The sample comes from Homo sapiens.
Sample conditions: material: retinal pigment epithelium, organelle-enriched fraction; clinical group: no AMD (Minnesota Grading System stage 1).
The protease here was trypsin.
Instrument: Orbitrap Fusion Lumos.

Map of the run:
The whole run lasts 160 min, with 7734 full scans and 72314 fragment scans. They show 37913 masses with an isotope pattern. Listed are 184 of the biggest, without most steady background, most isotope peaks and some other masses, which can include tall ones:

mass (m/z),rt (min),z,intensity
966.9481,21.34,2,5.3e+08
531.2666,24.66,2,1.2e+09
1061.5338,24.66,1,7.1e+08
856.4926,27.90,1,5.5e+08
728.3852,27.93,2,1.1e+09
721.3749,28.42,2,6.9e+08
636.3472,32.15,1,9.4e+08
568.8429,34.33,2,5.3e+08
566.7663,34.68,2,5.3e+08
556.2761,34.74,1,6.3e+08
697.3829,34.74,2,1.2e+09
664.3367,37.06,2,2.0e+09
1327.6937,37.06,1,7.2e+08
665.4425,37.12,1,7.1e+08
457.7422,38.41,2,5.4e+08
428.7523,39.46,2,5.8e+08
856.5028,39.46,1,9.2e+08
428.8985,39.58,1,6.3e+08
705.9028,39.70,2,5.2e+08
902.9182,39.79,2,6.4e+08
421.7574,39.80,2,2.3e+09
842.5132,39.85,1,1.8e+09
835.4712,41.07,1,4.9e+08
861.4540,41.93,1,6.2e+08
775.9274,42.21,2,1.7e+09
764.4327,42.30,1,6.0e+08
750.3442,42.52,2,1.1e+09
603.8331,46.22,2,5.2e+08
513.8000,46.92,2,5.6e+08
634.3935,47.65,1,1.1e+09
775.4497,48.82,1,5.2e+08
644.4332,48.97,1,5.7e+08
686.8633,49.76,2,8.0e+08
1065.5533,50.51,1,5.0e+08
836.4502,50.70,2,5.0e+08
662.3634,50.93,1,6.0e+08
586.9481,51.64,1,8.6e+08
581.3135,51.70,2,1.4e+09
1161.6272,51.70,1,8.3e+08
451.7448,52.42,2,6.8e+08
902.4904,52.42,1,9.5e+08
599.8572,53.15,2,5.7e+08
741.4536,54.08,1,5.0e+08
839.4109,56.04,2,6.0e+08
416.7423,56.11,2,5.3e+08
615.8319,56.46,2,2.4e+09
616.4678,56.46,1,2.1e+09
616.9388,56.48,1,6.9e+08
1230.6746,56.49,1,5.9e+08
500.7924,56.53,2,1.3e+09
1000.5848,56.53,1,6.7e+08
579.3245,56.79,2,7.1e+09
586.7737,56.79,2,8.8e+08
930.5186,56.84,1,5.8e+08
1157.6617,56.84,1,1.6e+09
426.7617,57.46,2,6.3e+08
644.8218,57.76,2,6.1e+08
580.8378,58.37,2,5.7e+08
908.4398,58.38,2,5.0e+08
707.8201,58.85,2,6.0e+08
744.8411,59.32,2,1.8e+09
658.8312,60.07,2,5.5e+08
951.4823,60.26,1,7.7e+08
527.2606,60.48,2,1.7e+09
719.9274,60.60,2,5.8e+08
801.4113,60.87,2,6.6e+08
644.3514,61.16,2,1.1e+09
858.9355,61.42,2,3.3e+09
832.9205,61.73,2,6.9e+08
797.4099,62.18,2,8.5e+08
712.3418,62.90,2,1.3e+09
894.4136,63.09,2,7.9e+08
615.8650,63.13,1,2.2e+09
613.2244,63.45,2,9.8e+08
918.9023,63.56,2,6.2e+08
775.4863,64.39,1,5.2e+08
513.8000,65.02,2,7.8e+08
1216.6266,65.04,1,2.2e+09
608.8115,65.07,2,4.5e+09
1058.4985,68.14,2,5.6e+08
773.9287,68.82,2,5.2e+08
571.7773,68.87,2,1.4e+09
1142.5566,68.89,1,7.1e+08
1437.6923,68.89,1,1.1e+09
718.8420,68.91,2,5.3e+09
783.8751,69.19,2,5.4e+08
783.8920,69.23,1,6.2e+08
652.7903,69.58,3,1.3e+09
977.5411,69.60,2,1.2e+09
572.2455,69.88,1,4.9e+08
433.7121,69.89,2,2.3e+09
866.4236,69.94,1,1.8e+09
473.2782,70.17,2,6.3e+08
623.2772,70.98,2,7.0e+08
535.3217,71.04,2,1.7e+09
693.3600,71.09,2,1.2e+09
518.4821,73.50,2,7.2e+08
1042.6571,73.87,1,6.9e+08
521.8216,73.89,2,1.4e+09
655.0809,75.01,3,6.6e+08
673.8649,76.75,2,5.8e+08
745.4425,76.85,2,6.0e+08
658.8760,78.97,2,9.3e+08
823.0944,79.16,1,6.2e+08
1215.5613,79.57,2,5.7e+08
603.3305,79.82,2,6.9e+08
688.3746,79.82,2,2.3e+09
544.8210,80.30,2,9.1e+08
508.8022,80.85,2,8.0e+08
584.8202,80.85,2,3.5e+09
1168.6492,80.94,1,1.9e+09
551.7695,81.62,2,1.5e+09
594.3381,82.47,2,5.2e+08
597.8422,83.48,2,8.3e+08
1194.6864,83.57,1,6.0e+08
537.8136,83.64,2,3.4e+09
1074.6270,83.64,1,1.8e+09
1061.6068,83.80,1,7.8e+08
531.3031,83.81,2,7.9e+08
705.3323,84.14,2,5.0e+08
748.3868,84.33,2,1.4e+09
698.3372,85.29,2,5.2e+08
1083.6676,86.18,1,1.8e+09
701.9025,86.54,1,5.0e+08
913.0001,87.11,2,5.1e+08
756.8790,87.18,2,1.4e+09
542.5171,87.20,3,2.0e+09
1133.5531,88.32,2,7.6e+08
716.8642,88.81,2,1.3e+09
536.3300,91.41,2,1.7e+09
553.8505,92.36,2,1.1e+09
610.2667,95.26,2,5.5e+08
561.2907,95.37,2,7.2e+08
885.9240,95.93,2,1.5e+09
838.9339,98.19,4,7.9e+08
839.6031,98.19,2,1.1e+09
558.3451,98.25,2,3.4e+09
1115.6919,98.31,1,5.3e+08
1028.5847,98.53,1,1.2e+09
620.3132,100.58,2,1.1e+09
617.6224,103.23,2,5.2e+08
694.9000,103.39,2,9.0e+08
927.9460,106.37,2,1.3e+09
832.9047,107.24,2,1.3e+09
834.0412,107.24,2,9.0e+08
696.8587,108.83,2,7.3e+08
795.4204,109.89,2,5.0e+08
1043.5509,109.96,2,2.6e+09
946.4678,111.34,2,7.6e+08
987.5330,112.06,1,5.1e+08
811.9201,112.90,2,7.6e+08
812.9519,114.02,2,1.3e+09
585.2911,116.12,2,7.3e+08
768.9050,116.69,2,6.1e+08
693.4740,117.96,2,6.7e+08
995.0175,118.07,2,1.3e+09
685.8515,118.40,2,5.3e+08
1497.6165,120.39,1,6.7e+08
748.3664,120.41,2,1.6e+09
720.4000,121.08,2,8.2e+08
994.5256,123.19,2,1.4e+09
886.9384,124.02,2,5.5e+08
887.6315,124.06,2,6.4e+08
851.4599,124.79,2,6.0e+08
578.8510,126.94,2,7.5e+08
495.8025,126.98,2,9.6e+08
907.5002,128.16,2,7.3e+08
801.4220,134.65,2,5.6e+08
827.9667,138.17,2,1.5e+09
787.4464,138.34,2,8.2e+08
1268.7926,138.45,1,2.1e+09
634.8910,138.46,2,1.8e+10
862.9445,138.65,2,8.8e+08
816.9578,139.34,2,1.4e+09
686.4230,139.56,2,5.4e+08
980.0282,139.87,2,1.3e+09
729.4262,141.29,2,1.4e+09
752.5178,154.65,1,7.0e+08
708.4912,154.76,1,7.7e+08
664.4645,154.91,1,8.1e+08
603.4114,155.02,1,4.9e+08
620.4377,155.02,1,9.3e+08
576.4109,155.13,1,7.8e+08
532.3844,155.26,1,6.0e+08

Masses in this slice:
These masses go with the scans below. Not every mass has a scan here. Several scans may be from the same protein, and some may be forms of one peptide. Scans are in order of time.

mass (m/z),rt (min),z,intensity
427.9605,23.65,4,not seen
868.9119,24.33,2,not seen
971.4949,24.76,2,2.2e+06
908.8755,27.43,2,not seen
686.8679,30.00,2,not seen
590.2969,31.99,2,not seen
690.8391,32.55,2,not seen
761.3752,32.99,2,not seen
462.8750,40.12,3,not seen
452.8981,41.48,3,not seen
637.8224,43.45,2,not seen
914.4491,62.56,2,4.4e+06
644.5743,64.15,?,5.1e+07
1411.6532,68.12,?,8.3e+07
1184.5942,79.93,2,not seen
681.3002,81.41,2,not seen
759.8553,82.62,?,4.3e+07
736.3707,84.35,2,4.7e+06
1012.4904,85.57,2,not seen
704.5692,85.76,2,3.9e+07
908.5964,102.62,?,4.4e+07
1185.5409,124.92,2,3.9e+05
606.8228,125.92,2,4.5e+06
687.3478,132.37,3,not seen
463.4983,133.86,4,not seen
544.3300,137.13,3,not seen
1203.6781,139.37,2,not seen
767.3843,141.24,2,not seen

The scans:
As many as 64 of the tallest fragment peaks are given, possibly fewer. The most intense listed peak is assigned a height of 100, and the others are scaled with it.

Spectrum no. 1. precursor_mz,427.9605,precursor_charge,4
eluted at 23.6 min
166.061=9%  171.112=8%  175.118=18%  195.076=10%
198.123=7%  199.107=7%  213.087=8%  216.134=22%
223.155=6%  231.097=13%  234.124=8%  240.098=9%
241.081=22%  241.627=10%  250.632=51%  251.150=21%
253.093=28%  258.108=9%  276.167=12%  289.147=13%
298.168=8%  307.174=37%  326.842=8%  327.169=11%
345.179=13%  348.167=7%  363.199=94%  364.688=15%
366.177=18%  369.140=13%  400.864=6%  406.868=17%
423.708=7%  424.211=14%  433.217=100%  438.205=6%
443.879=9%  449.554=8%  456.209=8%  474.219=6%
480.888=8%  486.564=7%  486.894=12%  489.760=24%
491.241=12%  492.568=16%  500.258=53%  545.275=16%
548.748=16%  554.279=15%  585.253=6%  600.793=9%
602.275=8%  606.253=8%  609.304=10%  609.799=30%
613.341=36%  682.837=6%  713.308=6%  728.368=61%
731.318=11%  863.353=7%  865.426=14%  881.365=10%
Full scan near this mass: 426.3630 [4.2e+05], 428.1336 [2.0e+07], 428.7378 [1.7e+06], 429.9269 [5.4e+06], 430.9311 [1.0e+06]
Best match: SKEEQELHDIHSTR, probability 99%
From: Neuronal membrane glycoprotein M6-a (GPM6A, P51674)
Annotated peaks:
166.061=9% [?]  171.112=8% [?]  175.118=18% [y1]  195.076=10% [?]
198.123=7% [b2-H2O]  199.107=7% [b2-NH3]  213.087=8% [?]  216.134=22% [b2]
223.155=6% [int(LH-CO)]  231.097=13% [?]  234.124=8% [?]  240.098=9% [int(EQ-H2O)]
241.081=22% [?]  241.627=10% [y4-H2O 2+]  250.632=51% [y4 2+]  251.150=21% [int(LH)]
253.093=28% [int(HD)]  258.108=9% [int(EQ)]  276.167=12% [y2]  289.147=13% [y7 3+]
298.168=8% [y5-H2O 2+]  307.174=37% [y5 2+]  326.842=8% [y8 3+]  327.169=11% [b3-H2O]
345.179=13% [b3]  348.167=7% [?]  363.199=94% [y3]  364.688=15% [y6 2+]
366.177=18% [int(LHD)]  369.140=13% [?]  400.864=6% [?]  406.868=17% [?]
423.708=7% [p-NH3 4+]  424.211=14% [y7-H2O 2+]  433.217=100% [y7 2+]  438.205=6% [?]
443.879=9% [?]  449.554=8% [b11 3+]  456.209=8% [b4-H2O]  474.219=6% [b4]
480.888=8% [?]  486.564=7% [?]  486.894=12% [?]  489.760=24% [y8 2+]
491.241=12% [?]  492.568=16% [?]  500.258=53% [y4]  545.275=16% [y9-H2O 2+]
548.748=16% [b9 2+]  554.279=15% [y9 2+]  585.253=6% [b5-NH3]  600.793=9% [?]
602.275=8% [b5]  606.253=8% [?]  609.304=10% [y10-H2O 2+]  609.799=30% [y10-NH3 2+]
613.341=36% [y5]  682.837=6% [y11 2+]  713.308=6% [b6-H2O]  728.368=61% [y6]
731.318=11% [b6]  863.353=7% [?]  865.426=14% [y7]  881.365=10% [?]

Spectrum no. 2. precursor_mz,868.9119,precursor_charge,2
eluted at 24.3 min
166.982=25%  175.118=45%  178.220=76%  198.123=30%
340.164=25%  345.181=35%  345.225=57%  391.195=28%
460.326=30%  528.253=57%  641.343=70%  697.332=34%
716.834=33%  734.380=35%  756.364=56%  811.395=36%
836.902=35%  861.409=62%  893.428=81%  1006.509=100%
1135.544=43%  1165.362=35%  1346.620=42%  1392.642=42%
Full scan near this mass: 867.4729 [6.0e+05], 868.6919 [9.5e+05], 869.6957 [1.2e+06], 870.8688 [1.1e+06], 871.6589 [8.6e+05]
Compared with scan 1, this peptide measures about 28.00 Da heavier. Shared peaks include that scan's b3 and y1. Moved by the same mass: scan 1's y3 to 391.195, y4 to 528.253, y5 to 641.343, y6 to 756.364, y7 to 893.428.
Best match: SKEEQELHDIHS[Formyl]TR, probability 65% / SKEEQELHDIHST[Formyl]R, probability 25%
The peaks do not settle the modification site.
From: Neuronal membrane glycoprotein M6-a (GPM6A, P51674)
Annotated peaks for the first candidate:
166.982=25% [?]  175.118=45% [y1]  178.220=76% [?]  198.123=30% [b2-H2O]
340.164=25% [?]  345.181=35% [b3]  345.225=57% [?]  391.195=28% [y3]
460.326=30% [?]  528.253=57% [y4]  641.343=70% [y5]  697.332=34% [?]
716.834=33% [?]  734.380=35% [?]  756.364=56% [y6]  811.395=36% [?]
836.902=35% [?]  861.409=62% [?]  893.428=81% [y7]  1006.509=100% [y8]
1135.544=43% [y9]  1165.362=35% [?]  1346.620=42% [b11]  1392.642=42% [y11]

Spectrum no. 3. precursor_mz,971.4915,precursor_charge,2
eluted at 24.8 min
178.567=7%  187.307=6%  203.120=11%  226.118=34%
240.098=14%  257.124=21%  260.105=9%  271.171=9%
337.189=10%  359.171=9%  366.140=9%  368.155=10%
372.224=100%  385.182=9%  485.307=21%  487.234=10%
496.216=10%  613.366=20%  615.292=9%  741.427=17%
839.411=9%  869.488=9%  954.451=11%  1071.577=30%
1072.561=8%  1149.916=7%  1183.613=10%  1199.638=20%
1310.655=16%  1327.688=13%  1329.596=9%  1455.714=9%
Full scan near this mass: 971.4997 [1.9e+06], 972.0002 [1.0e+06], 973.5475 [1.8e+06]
Best match: VMQQQQQTTQQQLPQK, probability 99%
From: Splicing factor 3A subunit 1 (SF3A1, Q15459)
Annotated peaks:
178.567=7% [?]  187.307=6% [?]  203.120=11% [a2]  226.118=34% [int(PQ)]
240.098=14% [?]  257.124=21% [int(QQ)]  260.105=9% [int(MQ)]  271.171=9% [?]
337.189=10% [?]  359.171=9% [b3]  366.140=9% [?]  368.155=10% [?]
372.224=100% [y3]  385.182=9% [int(QQQ)]  485.307=21% [y4]  487.234=10% [b4]
496.216=10% [?]  613.366=20% [y5]  615.292=9% [b5]  741.427=17% [y6]
839.411=9% [?]  869.488=9% [y7]  954.451=11% [b8-H2O]  1071.577=30% [y9]
1072.561=8% [?]  1149.916=7% [?]  1183.613=10% [?]  1199.638=20% [y10]
1310.655=16% [y11-NH3]  1327.688=13% [y11]  1329.596=9% [?]  1455.714=9% [?]

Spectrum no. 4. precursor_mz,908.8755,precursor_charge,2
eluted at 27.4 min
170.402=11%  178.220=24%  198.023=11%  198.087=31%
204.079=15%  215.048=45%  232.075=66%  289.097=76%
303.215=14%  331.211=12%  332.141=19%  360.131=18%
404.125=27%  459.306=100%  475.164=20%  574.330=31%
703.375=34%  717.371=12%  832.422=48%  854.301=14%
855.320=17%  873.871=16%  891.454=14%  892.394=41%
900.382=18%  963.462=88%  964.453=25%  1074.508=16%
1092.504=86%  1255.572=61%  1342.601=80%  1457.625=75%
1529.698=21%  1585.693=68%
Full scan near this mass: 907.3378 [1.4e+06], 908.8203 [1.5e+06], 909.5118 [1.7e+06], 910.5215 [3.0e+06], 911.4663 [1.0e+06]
Best match: AC[Carbamidomethyl]GADSYEMEEDGVRK, probability 99%
From: Epidermal growth factor receptor (EGFR, P00533)
Annotated peaks:
170.402=11% [?]  178.220=24% [?]  198.023=11% [?]  198.087=31% [?]
204.079=15% [a2]  215.048=45% [?]  232.075=66% [b2]  289.097=76% [b3]
303.215=14% [y2]  331.211=12% [?]  332.141=19% [a4]  360.131=18% [b4]
404.125=27% [int(C[Carbamidomethyl]GAD)]  459.306=100% [y4]  475.164=20% [b5]  574.330=31% [y5]
703.375=34% [y6]  717.371=12% [?]  832.422=48% [y7]  854.301=14% [b8]
855.320=17% [?]  873.871=16% [?]  891.454=14% [?]  892.394=41% [?]
900.382=18% [?]  963.462=88% [y8]  964.453=25% [?]  1074.508=16% [?]
1092.504=86% [y9]  1255.572=61% [y10]  1342.601=80% [y11]  1457.625=75% [y12]
1529.698=21% [?]  1585.693=68% [y14]

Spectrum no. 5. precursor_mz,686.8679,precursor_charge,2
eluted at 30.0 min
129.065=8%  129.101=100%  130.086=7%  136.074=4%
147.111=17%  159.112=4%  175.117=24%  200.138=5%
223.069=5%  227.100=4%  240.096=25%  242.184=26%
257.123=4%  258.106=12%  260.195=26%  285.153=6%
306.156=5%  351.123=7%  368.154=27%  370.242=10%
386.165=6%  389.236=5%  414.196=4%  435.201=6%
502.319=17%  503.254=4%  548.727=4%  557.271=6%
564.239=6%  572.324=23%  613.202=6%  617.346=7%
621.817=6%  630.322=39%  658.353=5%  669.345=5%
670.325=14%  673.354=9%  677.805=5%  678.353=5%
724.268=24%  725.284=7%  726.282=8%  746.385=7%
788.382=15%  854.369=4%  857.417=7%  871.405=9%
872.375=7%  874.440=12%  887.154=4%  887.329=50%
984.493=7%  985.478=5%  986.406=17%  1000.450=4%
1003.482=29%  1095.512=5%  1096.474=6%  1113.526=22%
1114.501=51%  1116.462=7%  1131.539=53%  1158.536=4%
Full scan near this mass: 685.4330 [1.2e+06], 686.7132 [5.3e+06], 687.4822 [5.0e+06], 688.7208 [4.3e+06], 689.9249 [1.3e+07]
Best match: IKQEQEDLELK, probability 99%
From: Golgin subfamily A member 4 (GOLGA4, Q13439)
Annotated peaks:
129.065=8% [?]  129.101=100% [y1-H2O]  130.086=7% [y1-NH3]  136.074=4% [?]
147.111=17% [y1]  159.112=4% [?]  175.117=24% [?]  200.138=5% [?]
223.069=5% [?]  227.100=4% [?]  240.096=25% [?]  242.184=26% [b2]
257.123=4% [?]  258.106=12% [?]  260.195=26% [y2]  285.153=6% [?]
306.156=5% [?]  351.123=7% [?]  368.154=27% [?]  370.242=10% [b3]
386.165=6% [?]  389.236=5% [y3]  414.196=4% [?]  435.201=6% [?]
502.319=17% [y4]  503.254=4% [?]  548.727=4% [?]  557.271=6% [b9 2+]
564.239=6% [?]  572.324=23% [?]  613.202=6% [?]  617.346=7% [y5]
621.817=6% [?]  630.322=39% [y10 2+]  658.353=5% [?]  669.345=5% [?]
670.325=14% [?]  673.354=9% [?]  677.805=5% [?]  678.353=5% [p-NH3 2+]
724.268=24% [?]  725.284=7% [?]  726.282=8% [?]  746.385=7% [y6]
788.382=15% [?]  854.369=4% [?]  857.417=7% [y7-NH3]  871.405=9% [b7]
872.375=7% [?]  874.440=12% [y7]  887.154=4% [?]  887.329=50% [?]
984.493=7% [b8]  985.478=5% [y8-H2O]  986.406=17% [?]  1000.450=4% [?]
1003.482=29% [y8]  1095.512=5% [b9-H2O]  1096.474=6% [?]  1113.526=22% [b9]
1114.501=51% [?]  1116.462=7% [?]  1131.539=53% [y9]  1158.536=4% [?]
Probably co-isolated: EQQVYC[Carbamidomethyl]EEMR, charge 2, m/z 686.29; its peaks: y1 175.117, b2 258.106, y2 306.156, b3 386.165, y3 435.201, y4 564.239, y5 724.268, y6 887.329

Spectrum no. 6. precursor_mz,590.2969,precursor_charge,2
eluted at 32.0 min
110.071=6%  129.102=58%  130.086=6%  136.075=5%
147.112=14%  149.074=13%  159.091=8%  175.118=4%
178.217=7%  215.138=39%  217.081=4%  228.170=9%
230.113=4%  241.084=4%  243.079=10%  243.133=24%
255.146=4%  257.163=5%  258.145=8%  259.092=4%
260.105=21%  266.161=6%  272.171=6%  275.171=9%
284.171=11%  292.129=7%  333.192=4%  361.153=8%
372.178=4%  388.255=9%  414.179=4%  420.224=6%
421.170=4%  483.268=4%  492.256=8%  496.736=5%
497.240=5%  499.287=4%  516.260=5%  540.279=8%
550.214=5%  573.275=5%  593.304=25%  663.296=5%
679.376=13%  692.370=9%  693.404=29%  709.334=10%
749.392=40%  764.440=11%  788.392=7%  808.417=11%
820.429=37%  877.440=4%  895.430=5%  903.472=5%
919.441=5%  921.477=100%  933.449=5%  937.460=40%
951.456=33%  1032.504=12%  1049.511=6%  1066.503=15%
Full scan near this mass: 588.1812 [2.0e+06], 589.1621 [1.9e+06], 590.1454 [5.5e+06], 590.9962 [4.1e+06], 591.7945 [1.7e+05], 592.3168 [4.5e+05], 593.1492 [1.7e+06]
Best match: LEEEYQIQK, probability 99%
From: ATP synthase mitochondrial F1 complex assembly factor 2 (ATPAF2, Q8N5M1)
Annotated peaks:
110.071=6% [?]  129.102=58% [y1-H2O]  130.086=6% [y1-NH3]  136.075=5% [imm Y]
147.112=14% [y1]  149.074=13% [?]  159.091=8% [?]  175.118=4% [?]
178.217=7% [?]  215.138=39% [a2]  217.081=4% [?]  228.170=9% [?]
230.113=4% [?]  241.084=4% [?]  243.079=10% [?]  243.133=24% [b2]
255.146=4% [?]  257.163=5% [y2-H2O]  258.145=8% [y2-NH3]  259.092=4% [?]
260.105=21% [?]  266.161=6% [?]  272.171=6% [?]  275.171=9% [y2]
284.171=11% [?]  292.129=7% [?]  333.192=4% [?]  361.153=8% [?]
372.178=4% [b3]  388.255=9% [y3]  414.179=4% [?]  420.224=6% [?]
421.170=4% [int(EYQ)]  483.268=4% [?]  492.256=8% [?]  496.736=5% [?]
497.240=5% [?]  499.287=4% [y4-NH3]  516.260=5% [?]  540.279=8% [?]
550.214=5% [int(EEYQ)]  573.275=5% [?]  593.304=25% [?]  663.296=5% [?]
679.376=13% [y5]  692.370=9% [?]  693.404=29% [?]  709.334=10% [?]
749.392=40% [?]  764.440=11% [?]  788.392=7% [?]  808.417=11% [y6]
820.429=37% [?]  877.440=4% [?]  895.430=5% [?]  903.472=5% [?]
919.441=5% [?]  921.477=100% [?]  933.449=5% [?]  937.460=40% [y7]
951.456=33% [?]  1032.504=12% [?]  1049.511=6% [?]  1066.503=15% [y8]
Probably co-isolated: MQTAGVTGYPR, charge 2, m/z 590.79; its peaks: y1 175.118, b2 260.105, y2 272.171, b3 361.153, y4 492.256, y5 593.304, y6 692.370, y7 749.392, y8 820.429, y9 921.477

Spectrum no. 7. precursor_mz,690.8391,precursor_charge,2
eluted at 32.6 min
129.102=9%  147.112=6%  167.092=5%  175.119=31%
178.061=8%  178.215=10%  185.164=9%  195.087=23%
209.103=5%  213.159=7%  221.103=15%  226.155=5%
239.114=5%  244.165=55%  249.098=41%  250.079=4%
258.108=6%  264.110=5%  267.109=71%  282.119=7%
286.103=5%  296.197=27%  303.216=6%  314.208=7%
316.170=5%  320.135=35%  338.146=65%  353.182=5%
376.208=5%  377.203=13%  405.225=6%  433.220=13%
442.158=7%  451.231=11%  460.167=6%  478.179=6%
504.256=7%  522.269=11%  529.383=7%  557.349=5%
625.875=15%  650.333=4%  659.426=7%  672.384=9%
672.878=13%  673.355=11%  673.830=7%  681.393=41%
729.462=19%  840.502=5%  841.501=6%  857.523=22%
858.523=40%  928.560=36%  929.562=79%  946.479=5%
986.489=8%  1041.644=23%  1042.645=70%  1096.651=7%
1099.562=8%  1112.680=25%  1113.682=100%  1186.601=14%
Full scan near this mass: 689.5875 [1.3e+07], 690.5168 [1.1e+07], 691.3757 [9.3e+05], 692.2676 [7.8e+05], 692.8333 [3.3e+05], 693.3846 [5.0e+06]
Best match: GHSLSD[Dehydrated]GLEEVQK, probability 20% / GHSLS[Dehydrated]DGLEEVQK, probability 5%
The peaks do not settle the modification site.
From: Metaxin-2 (MTX2, O75431), if the peptide is right
Annotated peaks for the first candidate:
129.102=9% [y1-H2O]  147.112=6% [y1]  167.092=5% [a2]  175.119=31% [?]
178.061=8% [?]  178.215=10% [?]  185.164=9% [?]  195.087=23% [b2]
209.103=5% [?]  213.159=7% [?]  221.103=15% [?]  226.155=5% [?]
239.114=5% [?]  244.165=55% [?]  249.098=41% [?]  250.079=4% [?]
258.108=6% [?]  264.110=5% [b3-H2O]  267.109=71% [?]  282.119=7% [b3]
286.103=5% [?]  296.197=27% [?]  303.216=6% [?]  314.208=7% [?]
316.170=5% [?]  320.135=35% [?]  338.146=65% [?]  353.182=5% [?]
376.208=5% [?]  377.203=13% [?]  405.225=6% [?]  433.220=13% [?]
442.158=7% [?]  451.231=11% [?]  460.167=6% [?]  478.179=6% [?]
504.256=7% [?]  522.269=11% [?]  529.383=7% [?]  557.349=5% [?]
625.875=15% [?]  650.333=4% [?]  659.426=7% [?]  672.384=9% [?]
672.878=13% [?]  673.355=11% [?]  673.830=7% [?]  681.393=41% [?]
729.462=19% [?]  840.502=5% [?]  841.501=6% [?]  857.523=22% [?]
858.523=40% [?]  928.560=36% [?]  929.562=79% [?]  946.479=5% [?]
986.489=8% [y9]  1041.644=23% [?]  1042.645=70% [?]  1096.651=7% [?]
1099.562=8% [y10]  1112.680=25% [?]  1113.682=100% [?]  1186.601=14% [y11]

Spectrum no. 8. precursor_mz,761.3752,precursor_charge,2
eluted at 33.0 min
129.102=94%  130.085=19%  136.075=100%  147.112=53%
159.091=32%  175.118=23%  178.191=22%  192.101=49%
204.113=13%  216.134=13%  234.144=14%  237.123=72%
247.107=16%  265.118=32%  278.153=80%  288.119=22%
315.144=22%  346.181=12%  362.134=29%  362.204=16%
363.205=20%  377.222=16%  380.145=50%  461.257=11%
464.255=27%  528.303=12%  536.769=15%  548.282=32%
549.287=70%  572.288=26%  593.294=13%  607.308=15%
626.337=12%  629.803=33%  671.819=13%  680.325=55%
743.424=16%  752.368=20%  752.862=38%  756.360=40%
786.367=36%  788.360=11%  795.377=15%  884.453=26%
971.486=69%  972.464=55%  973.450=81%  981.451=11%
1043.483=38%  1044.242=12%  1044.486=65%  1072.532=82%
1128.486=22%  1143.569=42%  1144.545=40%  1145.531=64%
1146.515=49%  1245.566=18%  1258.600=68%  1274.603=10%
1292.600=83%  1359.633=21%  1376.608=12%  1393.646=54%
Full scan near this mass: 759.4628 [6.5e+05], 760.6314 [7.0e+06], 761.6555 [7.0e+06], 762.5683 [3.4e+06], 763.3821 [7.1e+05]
Best match: KTFFRGLES[Phospho]QTK, probability 65% / KTFFRGLESQT[Phospho]K, probability 5%
The peaks do not settle the modification site.
From: Complement C4-B (C4B, P0C0L5) (or a close relative), if the peptide is right
Annotated peaks for the first candidate:
129.102=94% [y1-H2O]  130.085=19% [y1-NH3]  136.075=100% [?]  147.112=53% [y1]
159.091=32% [?]  175.118=23% [?]  178.191=22% [?]  192.101=49% [?]
204.113=13% [?]  216.134=13% [?]  234.144=14% [?]  237.123=72% [?]
247.107=16% [?]  265.118=32% [?]  278.153=80% [?]  288.119=22% [?]
315.144=22% [?]  346.181=12% [?]  362.134=29% [?]  362.204=16% [?]
363.205=20% [?]  377.222=16% [?]  380.145=50% [?]  461.257=11% [?]
464.255=27% [?]  528.303=12% [?]  536.769=15% [?]  548.282=32% [?]
549.287=70% [?]  572.288=26% [?]  593.294=13% [?]  607.308=15% [?]
626.337=12% [?]  629.803=33% [?]  671.819=13% [?]  680.325=55% [?]
743.424=16% [?]  752.368=20% [p-H2O 2+]  752.862=38% [p-NH3 2+]  756.360=40% [?]
786.367=36% [?]  788.360=11% [?]  795.377=15% [?]  884.453=26% [?]
971.486=69% [?]  972.464=55% [?]  973.450=81% [?]  981.451=11% [?]
1043.483=38% [?]  1044.242=12% [?]  1044.486=65% [?]  1072.532=82% [?]
1128.486=22% [?]  1143.569=42% [?]  1144.545=40% [?]  1145.531=64% [y9]
1146.515=49% [?]  1245.566=18% [?]  1258.600=68% [?]  1274.603=10% [?]
1292.600=83% [y10]  1359.633=21% [?]  1376.608=12% [y11-NH3]  1393.646=54% [y11]

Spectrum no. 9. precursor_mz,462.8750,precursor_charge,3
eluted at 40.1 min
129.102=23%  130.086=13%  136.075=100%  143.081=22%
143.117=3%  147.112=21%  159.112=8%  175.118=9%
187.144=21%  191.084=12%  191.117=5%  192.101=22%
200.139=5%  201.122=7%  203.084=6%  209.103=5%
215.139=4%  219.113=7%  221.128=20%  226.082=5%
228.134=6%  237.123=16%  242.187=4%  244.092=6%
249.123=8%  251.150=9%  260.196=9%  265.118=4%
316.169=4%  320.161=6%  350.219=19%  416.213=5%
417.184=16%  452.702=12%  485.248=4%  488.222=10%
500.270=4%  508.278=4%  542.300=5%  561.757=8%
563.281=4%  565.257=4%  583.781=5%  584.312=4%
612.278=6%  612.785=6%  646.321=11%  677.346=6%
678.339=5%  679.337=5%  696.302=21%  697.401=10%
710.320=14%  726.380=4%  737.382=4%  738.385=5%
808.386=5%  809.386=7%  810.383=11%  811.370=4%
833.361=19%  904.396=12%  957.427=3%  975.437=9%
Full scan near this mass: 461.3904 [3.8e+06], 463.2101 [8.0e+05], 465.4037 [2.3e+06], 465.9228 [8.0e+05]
Best match: YTFAAHMD[Dehydrated]GTYK, probability 65% / YTFAAHMDGT[Dehydrated]YK, probability 20%
The peaks do not settle the modification site.
From: Transmembrane emp24 domain-containing protein 2 (TMED2, Q15363)
Annotated peaks for the first candidate:
129.102=23% [y1-H2O]  130.086=13% [y1-NH3]  136.075=100% [imm Y]  143.081=22% [int(AA)]
143.117=3% [?]  147.112=21% [y1]  159.112=8% [?]  175.118=9% [?]
187.144=21% [?]  191.084=12% [?]  191.117=5% [int(FA-CO)]  192.101=22% [?]
200.139=5% [?]  201.122=7% [?]  203.084=6% [?]  209.103=5% [int(AH)]
215.139=4% [?]  219.113=7% [int(FA)]  221.128=20% [int(TF-CO)]  226.082=5% [?]
228.134=6% [?]  237.123=16% [a2]  242.187=4% [?]  244.092=6% [?]
249.123=8% [int(TF)]  251.150=9% [?]  260.196=9% [?]  265.118=4% [b2]
316.169=4% [?]  320.161=6% [int(TFA)]  350.219=19% [?]  416.213=5% [?]
417.184=16% [y7 2+]  452.702=12% [y8 2+]  485.248=4% [?]  488.222=10% [y9 2+]
500.270=4% [?]  508.278=4% [?]  542.300=5% [?]  561.757=8% [y10 2+]
563.281=4% [?]  565.257=4% [y5]  583.781=5% [?]  584.312=4% [?]
612.278=6% [y11 2+]  612.785=6% [y11 2+ 13C]  646.321=11% [?]  677.346=6% [?]
678.339=5% [?]  679.337=5% [?]  696.302=21% [y6]  697.401=10% [?]
710.320=14% [?]  726.380=4% [?]  737.382=4% [?]  738.385=5% [?]
808.386=5% [?]  809.386=7% [?]  810.383=11% [?]  811.370=4% [?]
833.361=19% [y7]  904.396=12% [y8]  957.427=3% [y9-H2O]  975.437=9% [y9]

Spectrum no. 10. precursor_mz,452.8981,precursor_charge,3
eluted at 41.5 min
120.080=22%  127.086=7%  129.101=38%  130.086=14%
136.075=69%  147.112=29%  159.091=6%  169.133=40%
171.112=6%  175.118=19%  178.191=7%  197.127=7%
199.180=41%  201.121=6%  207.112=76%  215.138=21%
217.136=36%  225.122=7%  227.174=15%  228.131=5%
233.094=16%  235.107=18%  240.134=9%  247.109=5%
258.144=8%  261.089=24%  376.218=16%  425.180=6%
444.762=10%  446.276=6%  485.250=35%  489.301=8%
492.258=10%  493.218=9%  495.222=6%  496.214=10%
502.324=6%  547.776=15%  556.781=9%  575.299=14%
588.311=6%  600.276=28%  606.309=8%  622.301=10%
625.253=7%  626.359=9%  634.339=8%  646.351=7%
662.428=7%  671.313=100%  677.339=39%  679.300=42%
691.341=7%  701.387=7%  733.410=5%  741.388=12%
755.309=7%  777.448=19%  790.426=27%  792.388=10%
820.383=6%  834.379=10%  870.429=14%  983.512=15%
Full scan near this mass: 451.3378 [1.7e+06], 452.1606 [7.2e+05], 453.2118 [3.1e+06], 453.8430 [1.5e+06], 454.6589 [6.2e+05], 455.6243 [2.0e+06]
Best match: IMELEDHITQK, probability 99%
From: Golgin subfamily A member 4 (GOLGA4, Q13439)
Annotated peaks:
120.080=22% [?]  127.086=7% [?]  129.101=38% [y1-H2O]  130.086=14% [y1-NH3]
136.075=69% [?]  147.112=29% [y1]  159.091=6% [?]  169.133=40% [?]
171.112=6% [?]  175.118=19% [?]  178.191=7% [?]  197.127=7% [?]
199.180=41% [?]  201.121=6% [?]  207.112=76% [?]  215.138=21% [?]
217.136=36% [a2]  225.122=7% [?]  227.174=15% [?]  228.131=5% [?]
233.094=16% [?]  235.107=18% [?]  240.134=9% [?]  247.109=5% [?]
258.144=8% [y2-NH3]  261.089=24% [?]  376.218=16% [y3]  425.180=6% [?]
444.762=10% [?]  446.276=6% [?]  485.250=35% [?]  489.301=8% [y4]
492.258=10% [y8 2+]  493.218=9% [?]  495.222=6% [?]  496.214=10% [?]
502.324=6% [?]  547.776=15% [y9-H2O 2+]  556.781=9% [y9 2+]  575.299=14% [?]
588.311=6% [?]  600.276=28% [?]  606.309=8% [?]  622.301=10% [y10 2+]
625.253=7% [?]  626.359=9% [y5]  634.339=8% [?]  646.351=7% [?]
662.428=7% [?]  671.313=100% [?]  677.339=39% [?]  679.300=42% [?]
691.341=7% [?]  701.387=7% [?]  733.410=5% [?]  741.388=12% [y6]
755.309=7% [?]  777.448=19% [?]  790.426=27% [?]  792.388=10% [?]
820.383=6% [?]  834.379=10% [?]  870.429=14% [y7]  983.512=15% [y8]

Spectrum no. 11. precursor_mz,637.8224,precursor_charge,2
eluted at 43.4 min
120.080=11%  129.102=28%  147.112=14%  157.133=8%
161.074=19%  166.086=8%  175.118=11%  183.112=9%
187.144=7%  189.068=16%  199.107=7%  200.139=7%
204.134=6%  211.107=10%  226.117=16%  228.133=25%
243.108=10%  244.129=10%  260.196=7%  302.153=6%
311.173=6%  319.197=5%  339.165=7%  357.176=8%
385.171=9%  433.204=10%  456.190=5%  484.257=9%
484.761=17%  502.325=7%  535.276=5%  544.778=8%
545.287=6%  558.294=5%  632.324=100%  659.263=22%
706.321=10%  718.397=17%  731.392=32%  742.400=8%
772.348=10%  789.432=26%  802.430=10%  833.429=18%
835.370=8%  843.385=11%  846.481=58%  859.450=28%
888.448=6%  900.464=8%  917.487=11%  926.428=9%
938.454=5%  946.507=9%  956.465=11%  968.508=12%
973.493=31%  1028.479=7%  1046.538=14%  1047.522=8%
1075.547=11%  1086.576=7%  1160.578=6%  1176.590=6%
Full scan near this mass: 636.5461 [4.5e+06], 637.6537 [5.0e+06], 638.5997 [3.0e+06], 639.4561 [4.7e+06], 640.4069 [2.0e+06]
Best match: GMLNGAVPSEATK, probability 99%
From: a variant or close relative of Sodium- and chloride-dependent glycine transporter 1 (SLC6A9, P48067)
Annotated peaks:
120.080=11% [?]  129.102=28% [y1-H2O]  147.112=14% [y1]  157.133=8% [?]
161.074=19% [a2]  166.086=8% [?]  175.118=11% [?]  183.112=9% [?]
187.144=7% [?]  189.068=16% [b2]  199.107=7% [?]  200.139=7% [?]
204.134=6% [?]  211.107=10% [?]  226.117=16% [?]  228.133=25% [int(GAV)]
243.108=10% [int(NGA)]  244.129=10% [?]  260.196=7% [?]  302.153=6% [b3]
311.173=6% [?]  319.197=5% [y3]  339.165=7% [?]  357.176=8% [?]
385.171=9% [int(PSEA)]  433.204=10% [?]  456.190=5% [b5-NH3]  484.257=9% [?]
484.761=17% [?]  502.325=7% [?]  535.276=5% [y5]  544.778=8% [?]
545.287=6% [?]  558.294=5% [?]  632.324=100% [y6]  659.263=22% [?]
706.321=10% [?]  718.397=17% [?]  731.392=32% [y7]  742.400=8% [?]
772.348=10% [?]  789.432=26% [?]  802.430=10% [y8]  833.429=18% [?]
835.370=8% [?]  843.385=11% [?]  846.481=58% [?]  859.450=28% [y9]
888.448=6% [?]  900.464=8% [?]  917.487=11% [?]  926.428=9% [?]
938.454=5% [?]  946.507=9% [?]  956.465=11% [?]  968.508=12% [?]
973.493=31% [y10]  1028.479=7% [?]  1046.538=14% [?]  1047.522=8% [?]
1075.547=11% [?]  1086.576=7% [y11]  1160.578=6% [?]  1176.590=6% [?]

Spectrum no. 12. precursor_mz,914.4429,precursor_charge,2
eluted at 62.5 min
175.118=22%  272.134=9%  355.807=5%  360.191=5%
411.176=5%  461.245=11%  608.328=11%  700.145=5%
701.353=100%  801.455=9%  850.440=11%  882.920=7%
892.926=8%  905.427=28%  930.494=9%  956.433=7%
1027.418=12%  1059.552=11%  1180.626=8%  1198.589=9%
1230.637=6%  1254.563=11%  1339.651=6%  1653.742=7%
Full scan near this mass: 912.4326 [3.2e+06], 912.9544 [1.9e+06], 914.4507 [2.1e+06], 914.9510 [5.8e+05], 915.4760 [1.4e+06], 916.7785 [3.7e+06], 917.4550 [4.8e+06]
Best match: [Gln->pyro-Glu]-QISDGEREELNLTANR, probability 99%
From: BAG family molecular chaperone regulator 2 (BAG2, O95816)
Annotated peaks:
175.118=22% [y1]  272.134=9% [y2-NH3]  355.807=5% [?]  360.191=5% [y3]
411.176=5% [?]  461.245=11% [y4]  608.328=11% [y10 2+]  700.145=5% [?]
701.353=100% [y12 2+]  801.455=9% [y7]  850.440=11% [?]  882.920=7% [?]
892.926=8% [?]  905.427=28% [p-H2O 2+]  930.494=9% [y8]  956.433=7% [?]
1027.418=12% [b9]  1059.552=11% [y9]  1180.626=8% [?]  1198.589=9% [y10-NH3]
1230.637=6% [?]  1254.563=11% [b11]  1339.651=6% [?]  1653.742=7% [b15]

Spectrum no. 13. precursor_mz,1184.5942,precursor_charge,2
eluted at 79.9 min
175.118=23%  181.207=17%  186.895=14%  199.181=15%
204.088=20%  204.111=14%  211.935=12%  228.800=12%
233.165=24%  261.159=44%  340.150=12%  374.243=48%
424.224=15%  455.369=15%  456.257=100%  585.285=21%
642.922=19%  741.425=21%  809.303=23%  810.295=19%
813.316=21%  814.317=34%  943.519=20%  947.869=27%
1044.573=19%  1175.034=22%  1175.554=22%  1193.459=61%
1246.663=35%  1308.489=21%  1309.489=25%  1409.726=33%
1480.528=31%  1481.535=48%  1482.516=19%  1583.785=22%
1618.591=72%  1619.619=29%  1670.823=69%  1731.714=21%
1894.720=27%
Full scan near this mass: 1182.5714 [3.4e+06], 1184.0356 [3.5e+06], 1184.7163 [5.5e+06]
Best match: LLQDDISSSYTTTTTITAPPSR, probability 90%
From: Stearoyl-CoA desaturase (SCD, O00767)
Annotated peaks:
175.118=23% [y1]  181.207=17% [?]  186.895=14% [?]  199.181=15% [a2]
204.088=20% [?]  204.111=14% [?]  211.935=12% [?]  228.800=12% [?]
233.165=24% [?]  261.159=44% [?]  340.150=12% [?]  374.243=48% [?]
424.224=15% [?]  455.369=15% [?]  456.257=100% [y4]  585.285=21% [b5]
642.922=19% [?]  741.425=21% [y7]  809.303=23% [?]  810.295=19% [?]
813.316=21% [?]  814.317=34% [?]  943.519=20% [y9]  947.869=27% [?]
1044.573=19% [y10]  1175.034=22% [?]  1175.554=22% [?]  1193.459=61% [?]
1246.663=35% [y12]  1308.489=21% [?]  1309.489=25% [?]  1409.726=33% [y13]
1480.528=31% [?]  1481.535=48% [?]  1482.516=19% [?]  1583.785=22% [y15]
1618.591=72% [?]  1619.619=29% [?]  1670.823=69% [y16]  1731.714=21% [?]
1894.720=27% [?]

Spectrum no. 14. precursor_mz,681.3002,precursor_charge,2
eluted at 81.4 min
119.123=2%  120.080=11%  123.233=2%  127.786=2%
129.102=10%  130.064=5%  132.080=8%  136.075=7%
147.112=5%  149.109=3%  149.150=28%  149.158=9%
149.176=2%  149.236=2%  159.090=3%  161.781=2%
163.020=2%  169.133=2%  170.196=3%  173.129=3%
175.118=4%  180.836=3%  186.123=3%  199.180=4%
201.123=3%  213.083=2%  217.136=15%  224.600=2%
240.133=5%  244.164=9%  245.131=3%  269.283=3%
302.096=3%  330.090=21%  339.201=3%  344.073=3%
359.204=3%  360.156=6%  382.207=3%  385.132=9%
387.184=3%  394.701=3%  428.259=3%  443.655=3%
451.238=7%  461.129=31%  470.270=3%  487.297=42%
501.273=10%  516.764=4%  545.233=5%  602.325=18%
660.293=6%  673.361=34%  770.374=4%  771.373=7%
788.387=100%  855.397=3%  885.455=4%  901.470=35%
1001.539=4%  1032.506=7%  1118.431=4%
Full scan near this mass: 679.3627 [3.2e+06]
Best match: C[Pyro-carbamidomethyl]WMIDADSRPK, probability 75%
From: Epidermal growth factor receptor (EGFR, P00533) (or a close relative), if the peptide is right
Annotated peaks:
119.123=2% [?]  120.080=11% [?]  123.233=2% [?]  127.786=2% [?]
129.102=10% [y1-H2O]  130.064=5% [?]  132.080=8% [?]  136.075=7% [?]
147.112=5% [y1]  149.109=3% [?]  149.150=28% [?]  149.158=9% [?]
149.176=2% [?]  149.236=2% [?]  159.090=3% [imm W]  161.781=2% [?]
163.020=2% [?]  169.133=2% [?]  170.196=3% [?]  173.129=3% [?]
175.118=4% [?]  180.836=3% [?]  186.123=3% [?]  199.180=4% [?]
201.123=3% [?]  213.083=2% [?]  217.136=15% [int(MI-CO)]  224.600=2% [?]
240.133=5% [?]  244.164=9% [y2]  245.131=3% [int(MI)]  269.283=3% [?]
302.096=3% [a2]  330.090=21% [b2]  339.201=3% [?]  344.073=3% [?]
359.204=3% [?]  360.156=6% [int(MID)]  382.207=3% [?]  385.132=9% [?]
387.184=3% [?]  394.701=3% [y7 2+]  428.259=3% [?]  443.655=3% [?]
451.238=7% [y8 2+]  461.129=31% [b3]  470.270=3% [y4-NH3]  487.297=42% [y4]
501.273=10% [?]  516.764=4% [y9 2+]  545.233=5% [?]  602.325=18% [y5]
660.293=6% [?]  673.361=34% [y6]  770.374=4% [y7-H2O]  771.373=7% [?]
788.387=100% [y7]  855.397=3% [?]  885.455=4% [?]  901.470=35% [y8]
1001.539=4% [?]  1032.506=7% [y9]  1118.431=4% [b9]

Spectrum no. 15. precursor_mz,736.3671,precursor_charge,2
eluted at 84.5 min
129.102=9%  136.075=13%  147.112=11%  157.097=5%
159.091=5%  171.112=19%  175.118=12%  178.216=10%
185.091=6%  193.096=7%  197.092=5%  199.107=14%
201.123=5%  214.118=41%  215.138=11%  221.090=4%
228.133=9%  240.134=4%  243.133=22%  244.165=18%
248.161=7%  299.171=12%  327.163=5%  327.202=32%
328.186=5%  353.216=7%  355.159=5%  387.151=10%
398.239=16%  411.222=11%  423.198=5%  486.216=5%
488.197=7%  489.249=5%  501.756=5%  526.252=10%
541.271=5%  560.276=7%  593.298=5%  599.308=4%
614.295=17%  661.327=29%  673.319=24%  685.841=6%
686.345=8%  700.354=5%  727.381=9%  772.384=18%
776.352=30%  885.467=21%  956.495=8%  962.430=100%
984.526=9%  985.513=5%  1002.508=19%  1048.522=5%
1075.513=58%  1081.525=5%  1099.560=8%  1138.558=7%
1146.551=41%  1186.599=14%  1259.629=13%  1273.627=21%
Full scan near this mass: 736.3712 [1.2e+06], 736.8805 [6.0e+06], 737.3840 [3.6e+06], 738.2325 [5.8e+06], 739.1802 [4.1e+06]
Best match: TPSSDVLVFDYTK, probability 99%
From: Histone-binding protein RBBP7 (RBBP7, Q16576) (or a close relative)
Annotated peaks:
129.102=9% [y1-H2O]  136.075=13% [imm Y]  147.112=11% [y1]  157.097=5% [?]
159.091=5% [?]  171.112=19% [a2]  175.118=12% [?]  178.216=10% [?]
185.091=6% [?]  193.096=7% [?]  197.092=5% [?]  199.107=14% [b2]
201.123=5% [?]  214.118=41% [?]  215.138=11% [?]  221.090=4% [?]
228.133=9% [?]  240.134=4% [?]  243.133=22% [?]  244.165=18% [?]
248.161=7% [y2]  299.171=12% [?]  327.163=5% [?]  327.202=32% [?]
328.186=5% [int(DVL)]  353.216=7% [?]  355.159=5% [b4-H2O]  387.151=10% [int(PSSD)]
398.239=16% [?]  411.222=11% [y3]  423.198=5% [?]  486.216=5% [int(PSSDV)]
488.197=7% [b5]  489.249=5% [?]  501.756=5% [?]  526.252=10% [y4]
541.271=5% [?]  560.276=7% [?]  593.298=5% [?]  599.308=4% [?]
614.295=17% [?]  661.327=29% [?]  673.319=24% [y5]  685.841=6% [y12 2+]
686.345=8% [y12 2+ 13C]  700.354=5% [b7]  727.381=9% [?]  772.384=18% [y6]
776.352=30% [?]  885.467=21% [y7]  956.495=8% [?]  962.430=100% [?]
984.526=9% [y8]  985.513=5% [?]  1002.508=19% [?]  1048.522=5% [?]
1075.513=58% [?]  1081.525=5% [?]  1099.560=8% [y9]  1138.558=7% [?]
1146.551=41% [?]  1186.599=14% [y10]  1259.629=13% [?]  1273.627=21% [y11]

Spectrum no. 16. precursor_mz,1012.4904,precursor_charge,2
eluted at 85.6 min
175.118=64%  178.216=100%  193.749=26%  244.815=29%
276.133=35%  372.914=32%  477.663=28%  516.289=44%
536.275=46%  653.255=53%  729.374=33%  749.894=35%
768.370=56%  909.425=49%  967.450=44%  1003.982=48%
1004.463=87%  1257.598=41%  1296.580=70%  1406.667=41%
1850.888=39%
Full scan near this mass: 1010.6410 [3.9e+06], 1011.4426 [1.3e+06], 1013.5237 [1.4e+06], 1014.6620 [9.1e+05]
Best match: FQVDKVNFHMFDVGGQR, probability 90%
From: Guanine nucleotide-binding protein G(s) subunit alpha isoforms short (GNAS, P63092) (or a close relative)
Annotated peaks:
175.118=64% [y1]  178.216=100% [?]  193.749=26% [?]  244.815=29% [?]
276.133=35% [b2]  372.914=32% [?]  477.663=28% [?]  516.289=44% [y5]
536.275=46% [?]  653.255=53% [?]  729.374=33% [?]  749.894=35% [?]
768.370=56% [?]  909.425=49% [y8]  967.450=44% [?]  1003.982=48% [p-NH3 2+]
1004.463=87% [?]  1257.598=41% [?]  1296.580=70% [?]  1406.667=41% [y12]
1850.888=39% [?]

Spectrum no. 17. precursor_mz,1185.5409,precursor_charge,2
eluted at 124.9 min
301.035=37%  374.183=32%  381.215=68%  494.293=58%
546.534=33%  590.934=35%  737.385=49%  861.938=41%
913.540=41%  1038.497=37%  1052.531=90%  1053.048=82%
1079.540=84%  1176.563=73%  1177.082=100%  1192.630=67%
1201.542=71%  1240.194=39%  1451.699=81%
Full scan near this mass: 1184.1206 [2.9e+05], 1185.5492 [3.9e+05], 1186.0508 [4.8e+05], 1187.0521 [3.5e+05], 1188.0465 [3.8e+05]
Best match: [Gln->pyro-Glu]-QYDEEKC[Carbamidomethyl]ELLDQVQDLSFK, probability 90%
From: Golgin subfamily A member 4 (GOLGA4, Q13439)
Annotated peaks:
301.035=37% [?]  374.183=32% [?]  381.215=68% [y3]  494.293=58% [y4]
546.534=33% [?]  590.934=35% [?]  737.385=49% [y6]  861.938=41% [y14 2+]
913.540=41% [?]  1038.497=37% [?]  1052.531=90% [?]  1053.048=82% [?]
1079.540=84% [y9]  1176.563=73% [?]  1177.082=100% [?]  1192.630=67% [y10]
1201.542=71% [?]  1240.194=39% [?]  1451.699=81% [?]

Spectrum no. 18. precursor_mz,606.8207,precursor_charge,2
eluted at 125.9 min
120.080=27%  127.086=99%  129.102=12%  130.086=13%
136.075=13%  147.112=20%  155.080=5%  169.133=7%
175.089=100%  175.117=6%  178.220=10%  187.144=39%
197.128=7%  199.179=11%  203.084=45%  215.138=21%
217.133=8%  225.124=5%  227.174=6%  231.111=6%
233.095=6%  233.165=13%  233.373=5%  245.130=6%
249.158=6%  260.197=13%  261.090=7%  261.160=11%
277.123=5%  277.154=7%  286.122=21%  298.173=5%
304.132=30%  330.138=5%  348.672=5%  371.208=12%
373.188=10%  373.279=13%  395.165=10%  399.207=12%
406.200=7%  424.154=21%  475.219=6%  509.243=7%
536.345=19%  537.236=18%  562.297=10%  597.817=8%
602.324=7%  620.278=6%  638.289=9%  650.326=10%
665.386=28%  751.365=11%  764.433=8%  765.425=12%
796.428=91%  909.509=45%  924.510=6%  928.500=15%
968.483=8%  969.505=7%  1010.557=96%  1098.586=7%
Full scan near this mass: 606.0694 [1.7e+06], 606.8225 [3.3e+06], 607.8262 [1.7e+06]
Best match: AMTLMEYLIK, probability 99%
From: Epsin-1 (EPN1, Q9Y6I3)
Annotated peaks:
120.080=27% [?]  127.086=99% [?]  129.102=12% [y1-H2O]  130.086=13% [y1-NH3]
136.075=13% [imm Y]  147.112=20% [y1]  155.080=5% [?]  169.133=7% [?]
175.089=100% [a2]  175.117=6% [?]  178.220=10% [?]  187.144=39% [int(TL-CO)]
197.128=7% [int(TL-H2O)]  199.179=11% [int(LI-CO)]  203.084=45% [b2]  215.138=21% [int(TL)]
217.133=8% [?]  225.124=5% [?]  227.174=6% [int(LI)]  231.111=6% [?]
233.095=6% [int(MT)]  233.165=13% [?]  233.373=5% [?]  245.130=6% [int(LM)]
249.158=6% [int(YL-CO)]  260.197=13% [y2]  261.090=7% [int(ME)]  261.160=11% [?]
277.123=5% [?]  277.154=7% [int(YL)]  286.122=21% [b3-H2O]  298.173=5% [?]
304.132=30% [b3]  330.138=5% [?]  348.672=5% [?]  371.208=12% [?]
373.188=10% [?]  373.279=13% [y3]  395.165=10% [?]  399.207=12% [b4-H2O]
406.200=7% [int(EYL)]  424.154=21% [int(MEY)]  475.219=6% [int(TLME)]  509.243=7% [?]
536.345=19% [y4]  537.236=18% [int(LMEY)]  562.297=10% [y9-H2O 2+]  597.817=8% [p-H2O 2+]
602.324=7% [?]  620.278=6% [?]  638.289=9% [?]  650.326=10% [?]
665.386=28% [y5]  751.365=11% [?]  764.433=8% [?]  765.425=12% [?]
796.428=91% [y6]  909.509=45% [y7]  924.510=6% [?]  928.500=15% [?]
968.483=8% [?]  969.505=7% [?]  1010.557=96% [y8]  1098.586=7% [?]

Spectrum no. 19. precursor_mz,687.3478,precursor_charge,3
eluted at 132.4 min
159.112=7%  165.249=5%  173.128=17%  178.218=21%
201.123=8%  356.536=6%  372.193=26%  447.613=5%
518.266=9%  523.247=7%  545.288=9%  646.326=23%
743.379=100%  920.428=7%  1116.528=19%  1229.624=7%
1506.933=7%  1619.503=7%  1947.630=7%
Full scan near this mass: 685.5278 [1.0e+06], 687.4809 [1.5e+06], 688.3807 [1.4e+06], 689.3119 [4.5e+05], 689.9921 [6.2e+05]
Best match: unassigned

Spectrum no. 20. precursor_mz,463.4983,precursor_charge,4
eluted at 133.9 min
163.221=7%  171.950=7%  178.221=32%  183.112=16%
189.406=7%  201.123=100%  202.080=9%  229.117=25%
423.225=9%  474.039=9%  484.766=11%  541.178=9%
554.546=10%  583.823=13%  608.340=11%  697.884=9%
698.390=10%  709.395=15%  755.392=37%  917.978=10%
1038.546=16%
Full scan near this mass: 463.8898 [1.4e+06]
Best match: DLLDDLKSELTGKFEK, probability 99%
From: Annexin A5 (ANXA5, P08758)
Annotated peaks:
163.221=7% [?]  171.950=7% [?]  178.221=32% [?]  183.112=16% [?]
189.406=7% [?]  201.123=100% [a2]  202.080=9% [?]  229.117=25% [b2]
423.225=9% [y3]  474.039=9% [?]  484.766=11% [?]  541.178=9% [?]
554.546=10% [?]  583.823=13% [y10 2+]  608.340=11% [y5]  697.884=9% [y12 2+]
698.390=10% [y12 2+ 13C]  709.395=15% [y6]  755.392=37% [y13 2+]  917.978=10% [?]
1038.546=16% [y9]

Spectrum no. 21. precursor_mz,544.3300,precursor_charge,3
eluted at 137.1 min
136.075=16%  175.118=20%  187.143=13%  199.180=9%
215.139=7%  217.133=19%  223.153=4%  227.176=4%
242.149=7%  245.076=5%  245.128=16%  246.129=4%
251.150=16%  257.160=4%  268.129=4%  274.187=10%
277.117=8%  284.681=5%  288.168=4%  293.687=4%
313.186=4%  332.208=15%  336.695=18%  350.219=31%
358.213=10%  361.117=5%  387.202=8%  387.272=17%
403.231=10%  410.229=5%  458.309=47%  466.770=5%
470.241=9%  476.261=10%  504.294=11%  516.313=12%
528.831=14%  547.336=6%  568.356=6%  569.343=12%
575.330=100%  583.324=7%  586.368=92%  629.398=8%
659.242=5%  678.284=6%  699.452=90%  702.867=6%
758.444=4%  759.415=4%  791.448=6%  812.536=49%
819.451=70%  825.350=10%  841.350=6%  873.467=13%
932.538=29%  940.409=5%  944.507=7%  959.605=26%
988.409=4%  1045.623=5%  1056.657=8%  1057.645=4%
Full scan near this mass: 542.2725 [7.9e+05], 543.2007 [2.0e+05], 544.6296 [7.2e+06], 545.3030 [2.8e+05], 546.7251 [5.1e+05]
Best match: HLVPGAPFLLQALVR, probability 99%
From: Complement C4-B (C4B, P0C0L5) (or a close relative)
Annotated peaks:
136.075=16% [?]  175.118=20% [y1]  187.143=13% [?]  199.180=9% [int(LL-CO)]
215.139=7% [?]  217.133=19% [int(PF-CO)]  223.153=4% [a2]  227.176=4% [int(LL)]
242.149=7% [int(LQ)]  245.076=5% [?]  245.128=16% [int(PF)]  246.129=4% [?]
251.150=16% [b2]  257.160=4% [y2-NH3]  268.129=4% [?]  274.187=10% [y2]
277.117=8% [?]  284.681=5% [?]  288.168=4% [b6 2+]  293.687=4% [y5 2+]
313.186=4% [int(LQA)]  332.208=15% [b3-H2O]  336.695=18% [b7 2+]  350.219=31% [b3]
358.213=10% [int(PFL)]  361.117=5% [?]  387.202=8% [?]  387.272=17% [y3]
403.231=10% [?]  410.229=5% [b8 2+]  458.309=47% [y4]  466.770=5% [b9 2+]
470.241=9% [int(PGAPF)]  476.261=10% [?]  504.294=11% [b5]  516.313=12% [?]
528.831=14% [y9 2+]  547.336=6% [a6]  568.356=6% [?]  569.343=12% [y5-NH3]
575.330=100% [b6]  583.324=7% [int(PGAPFL)]  586.368=92% [y5]  629.398=8% [?]
659.242=5% [?]  678.284=6% [?]  699.452=90% [y6]  702.867=6% [?]
758.444=4% [?]  759.415=4% [?]  791.448=6% [?]  812.536=49% [y7]
819.451=70% [b8]  825.350=10% [?]  841.350=6% [?]  873.467=13% [?]
932.538=29% [b9]  940.409=5% [?]  944.507=7% [?]  959.605=26% [y8]
988.409=4% [?]  1045.623=5% [b10]  1056.657=8% [y9]  1057.645=4% [?]

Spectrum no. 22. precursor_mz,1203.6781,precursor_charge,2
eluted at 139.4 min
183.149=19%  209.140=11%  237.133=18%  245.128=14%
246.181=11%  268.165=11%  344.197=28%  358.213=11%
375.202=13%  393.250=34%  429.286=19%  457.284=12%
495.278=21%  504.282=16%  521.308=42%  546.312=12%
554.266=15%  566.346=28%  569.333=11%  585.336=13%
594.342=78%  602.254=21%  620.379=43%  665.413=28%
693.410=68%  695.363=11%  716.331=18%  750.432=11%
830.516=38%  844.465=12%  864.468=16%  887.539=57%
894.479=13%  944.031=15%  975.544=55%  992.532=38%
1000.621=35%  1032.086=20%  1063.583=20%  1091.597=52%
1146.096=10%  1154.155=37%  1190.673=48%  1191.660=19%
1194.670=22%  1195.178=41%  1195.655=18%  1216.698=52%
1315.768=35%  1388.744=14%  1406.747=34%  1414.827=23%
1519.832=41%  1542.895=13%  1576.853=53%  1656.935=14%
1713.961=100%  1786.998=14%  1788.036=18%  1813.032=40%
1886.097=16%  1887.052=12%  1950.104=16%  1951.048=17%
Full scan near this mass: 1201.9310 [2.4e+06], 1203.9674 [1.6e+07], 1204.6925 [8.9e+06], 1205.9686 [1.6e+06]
Best match: VPFIHVGNQVVSELGPIVQFVK, probability 99%
From: Metaxin-2 (MTX2, O75431)
Annotated peaks:
183.149=19% [?]  209.140=11% [int(HV-CO)]  237.133=18% [int(HV)]  245.128=14% [int(PF)]
246.181=11% [y2]  268.165=11% [int(LGP)]  344.197=28% [b3]  358.213=11% [int(PFI)]
375.202=13% [int(VQF)]  393.250=34% [y3]  429.286=19% [a4]  457.284=12% [b4]
495.278=21% [?]  504.282=16% [y4-NH3]  521.308=42% [y4]  546.312=12% [?]
554.266=15% [?]  566.346=28% [a5]  569.333=11% [?]  585.336=13% [?]
594.342=78% [b5]  602.254=21% [?]  620.379=43% [y5]  665.413=28% [a6]
693.410=68% [b6]  695.363=11% [b13-NH3 2+]  716.331=18% [?]  750.432=11% [b7]
830.516=38% [y7]  844.465=12% [?]  864.468=16% [b8]  887.539=57% [y8]
894.479=13% [?]  944.031=15% [?]  975.544=55% [y18 2+]  992.532=38% [b9]
1000.621=35% [y9]  1032.086=20% [y19 2+]  1063.583=20% [?]  1091.597=52% [b10]
1146.096=10% [?]  1154.155=37% [y21 2+]  1190.673=48% [b11]  1191.660=19% [?]
1194.670=22% [p-H2O 2+]  1195.178=41% [p-NH3 2+]  1195.655=18% [?]  1216.698=52% [y11]
1315.768=35% [y12]  1388.744=14% [b13-H2O]  1406.747=34% [b13]  1414.827=23% [y13]
1519.832=41% [b14]  1542.895=13% [y14]  1576.853=53% [b15]  1656.935=14% [y15]
1713.961=100% [y16]  1786.998=14% [b17]  1788.036=18% [?]  1813.032=40% [y17]
1886.097=16% [?]  1887.052=12% [?]  1950.104=16% [y18]  1951.048=17% [?]

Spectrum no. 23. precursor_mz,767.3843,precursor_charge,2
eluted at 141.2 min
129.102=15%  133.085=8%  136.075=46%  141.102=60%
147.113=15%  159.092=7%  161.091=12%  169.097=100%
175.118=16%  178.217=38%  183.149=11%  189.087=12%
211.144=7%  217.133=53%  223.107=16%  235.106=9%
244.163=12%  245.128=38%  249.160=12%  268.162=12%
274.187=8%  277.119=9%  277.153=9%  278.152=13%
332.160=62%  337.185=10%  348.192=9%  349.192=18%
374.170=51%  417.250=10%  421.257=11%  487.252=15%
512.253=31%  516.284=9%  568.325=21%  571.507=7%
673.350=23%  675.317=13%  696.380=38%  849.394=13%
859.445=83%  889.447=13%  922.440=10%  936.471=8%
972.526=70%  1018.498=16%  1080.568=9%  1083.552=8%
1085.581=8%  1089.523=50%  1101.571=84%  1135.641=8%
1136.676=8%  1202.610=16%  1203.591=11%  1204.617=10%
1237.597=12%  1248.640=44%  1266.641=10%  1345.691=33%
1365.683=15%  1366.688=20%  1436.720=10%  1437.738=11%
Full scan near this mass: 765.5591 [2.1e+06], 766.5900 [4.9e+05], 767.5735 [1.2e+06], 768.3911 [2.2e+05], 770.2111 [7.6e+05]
Best match: PAYLAETLYYAMK, probability 99%
From: Annexin A5 (ANXA5, P08758)
Annotated peaks:
129.102=15% [y1-H2O]  133.085=8% [?]  136.075=46% [imm Y]  141.102=60% [a2]
147.113=15% [y1]  159.092=7% [?]  161.091=12% [?]  169.097=100% [b2]
175.118=16% [?]  178.217=38% [?]  183.149=11% [?]  189.087=12% [?]
211.144=7% [?]  217.133=53% [?]  223.107=16% [?]  235.106=9% [?]
244.163=12% [?]  245.128=38% [?]  249.160=12% [?]  268.162=12% [?]
274.187=8% [?]  277.119=9% [?]  277.153=9% [?]  278.152=13% [y2]
332.160=62% [b3]  337.185=10% [?]  348.192=9% [int(AYL)]  349.192=18% [y3]
374.170=51% [?]  417.250=10% [?]  421.257=11% [?]  487.252=15% [?]
512.253=31% [y4]  516.284=9% [b5]  568.325=21% [?]  571.507=7% [?]
673.350=23% [?]  675.317=13% [y5]  696.380=38% [?]  849.394=13% [?]
859.445=83% [b8]  889.447=13% [y7]  922.440=10% [?]  936.471=8% [?]
972.526=70% [?]  1018.498=16% [y8]  1080.568=9% [?]  1083.552=8% [?]
1085.581=8% [?]  1089.523=50% [y9]  1101.571=84% [?]  1135.641=8% [?]
1136.676=8% [?]  1202.610=16% [y10]  1203.591=11% [?]  1204.617=10% [?]
1237.597=12% [?]  1248.640=44% [?]  1266.641=10% [?]  1345.691=33% [?]
1365.683=15% [y11]  1366.688=20% [y11 13C]  1436.720=10% [y12]  1437.738=11% [?]

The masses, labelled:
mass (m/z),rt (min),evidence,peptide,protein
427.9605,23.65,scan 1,SKEEQELHDIHSTR,GPM6A
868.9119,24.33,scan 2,SKEEQELHDIHS[Formyl]TR (site uncertain),GPM6A
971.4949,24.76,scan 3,VMQQQQQTTQQQLPQK,SF3A1
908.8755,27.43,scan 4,AC[Carbamidomethyl]GADSYEMEEDGVRK,EGFR
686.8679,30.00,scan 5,IKQEQEDLELK,GOLGA4
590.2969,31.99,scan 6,LEEEYQIQK,ATPAF2
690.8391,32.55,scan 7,GHSLSD[Dehydrated]GLEEVQK (only a guess),"MTX2, if the peptide is right"
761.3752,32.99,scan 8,KTFFRGLES[Phospho]QTK (uncertain),"C4B (or a close relative), if the peptide is right"
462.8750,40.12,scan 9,YTFAAHMD[Dehydrated]GTYK (site uncertain),TMED2
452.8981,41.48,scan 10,IMELEDHITQK,GOLGA4
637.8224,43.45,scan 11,GMLNGAVPSEATK,a variant or close relative of SLC6A9
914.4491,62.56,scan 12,[Gln->pyro-Glu]-QISDGEREELNLTANR,BAG2
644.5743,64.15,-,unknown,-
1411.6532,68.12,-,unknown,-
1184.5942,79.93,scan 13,LLQDDISSSYTTTTTITAPPSR,SCD
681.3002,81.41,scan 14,C[Pyro-carbamidomethyl]WMIDADSRPK (uncertain),"EGFR (or a close relative), if the peptide is right"
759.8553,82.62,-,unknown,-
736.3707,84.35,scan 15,TPSSDVLVFDYTK,RBBP7 (or a close relative)
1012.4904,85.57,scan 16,FQVDKVNFHMFDVGGQR,GNAS (or a close relative)
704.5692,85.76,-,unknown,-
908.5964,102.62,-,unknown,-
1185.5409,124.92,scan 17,[Gln->pyro-Glu]-QYDEEKC[Carbamidomethyl]ELLDQVQDLSFK,GOLGA4
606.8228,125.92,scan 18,AMTLMEYLIK,EPN1
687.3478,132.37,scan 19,unknown,-
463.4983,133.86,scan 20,DLLDDLKSELTGKFEK,ANXA5
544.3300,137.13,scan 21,HLVPGAPFLLQALVR,C4B (or a close relative)
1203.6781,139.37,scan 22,VPFIHVGNQVVSELGPIVQFVK,MTX2
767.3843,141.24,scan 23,PAYLAETLYYAMK,ANXA5

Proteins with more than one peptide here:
- Scans 5, 10 and 17: 3 peptides of Golgin subfamily A member 4 (GOLGA4, Q13439). These scans cover residues 1402-1420, 1527-1537 and 1979-1989 of its 2230 residues.
- Scans 20 and 23: 2 peptides of Annexin A5 (ANXA5, P08758). These scans cover residues 64-79 and 248-260 of its 320 residues.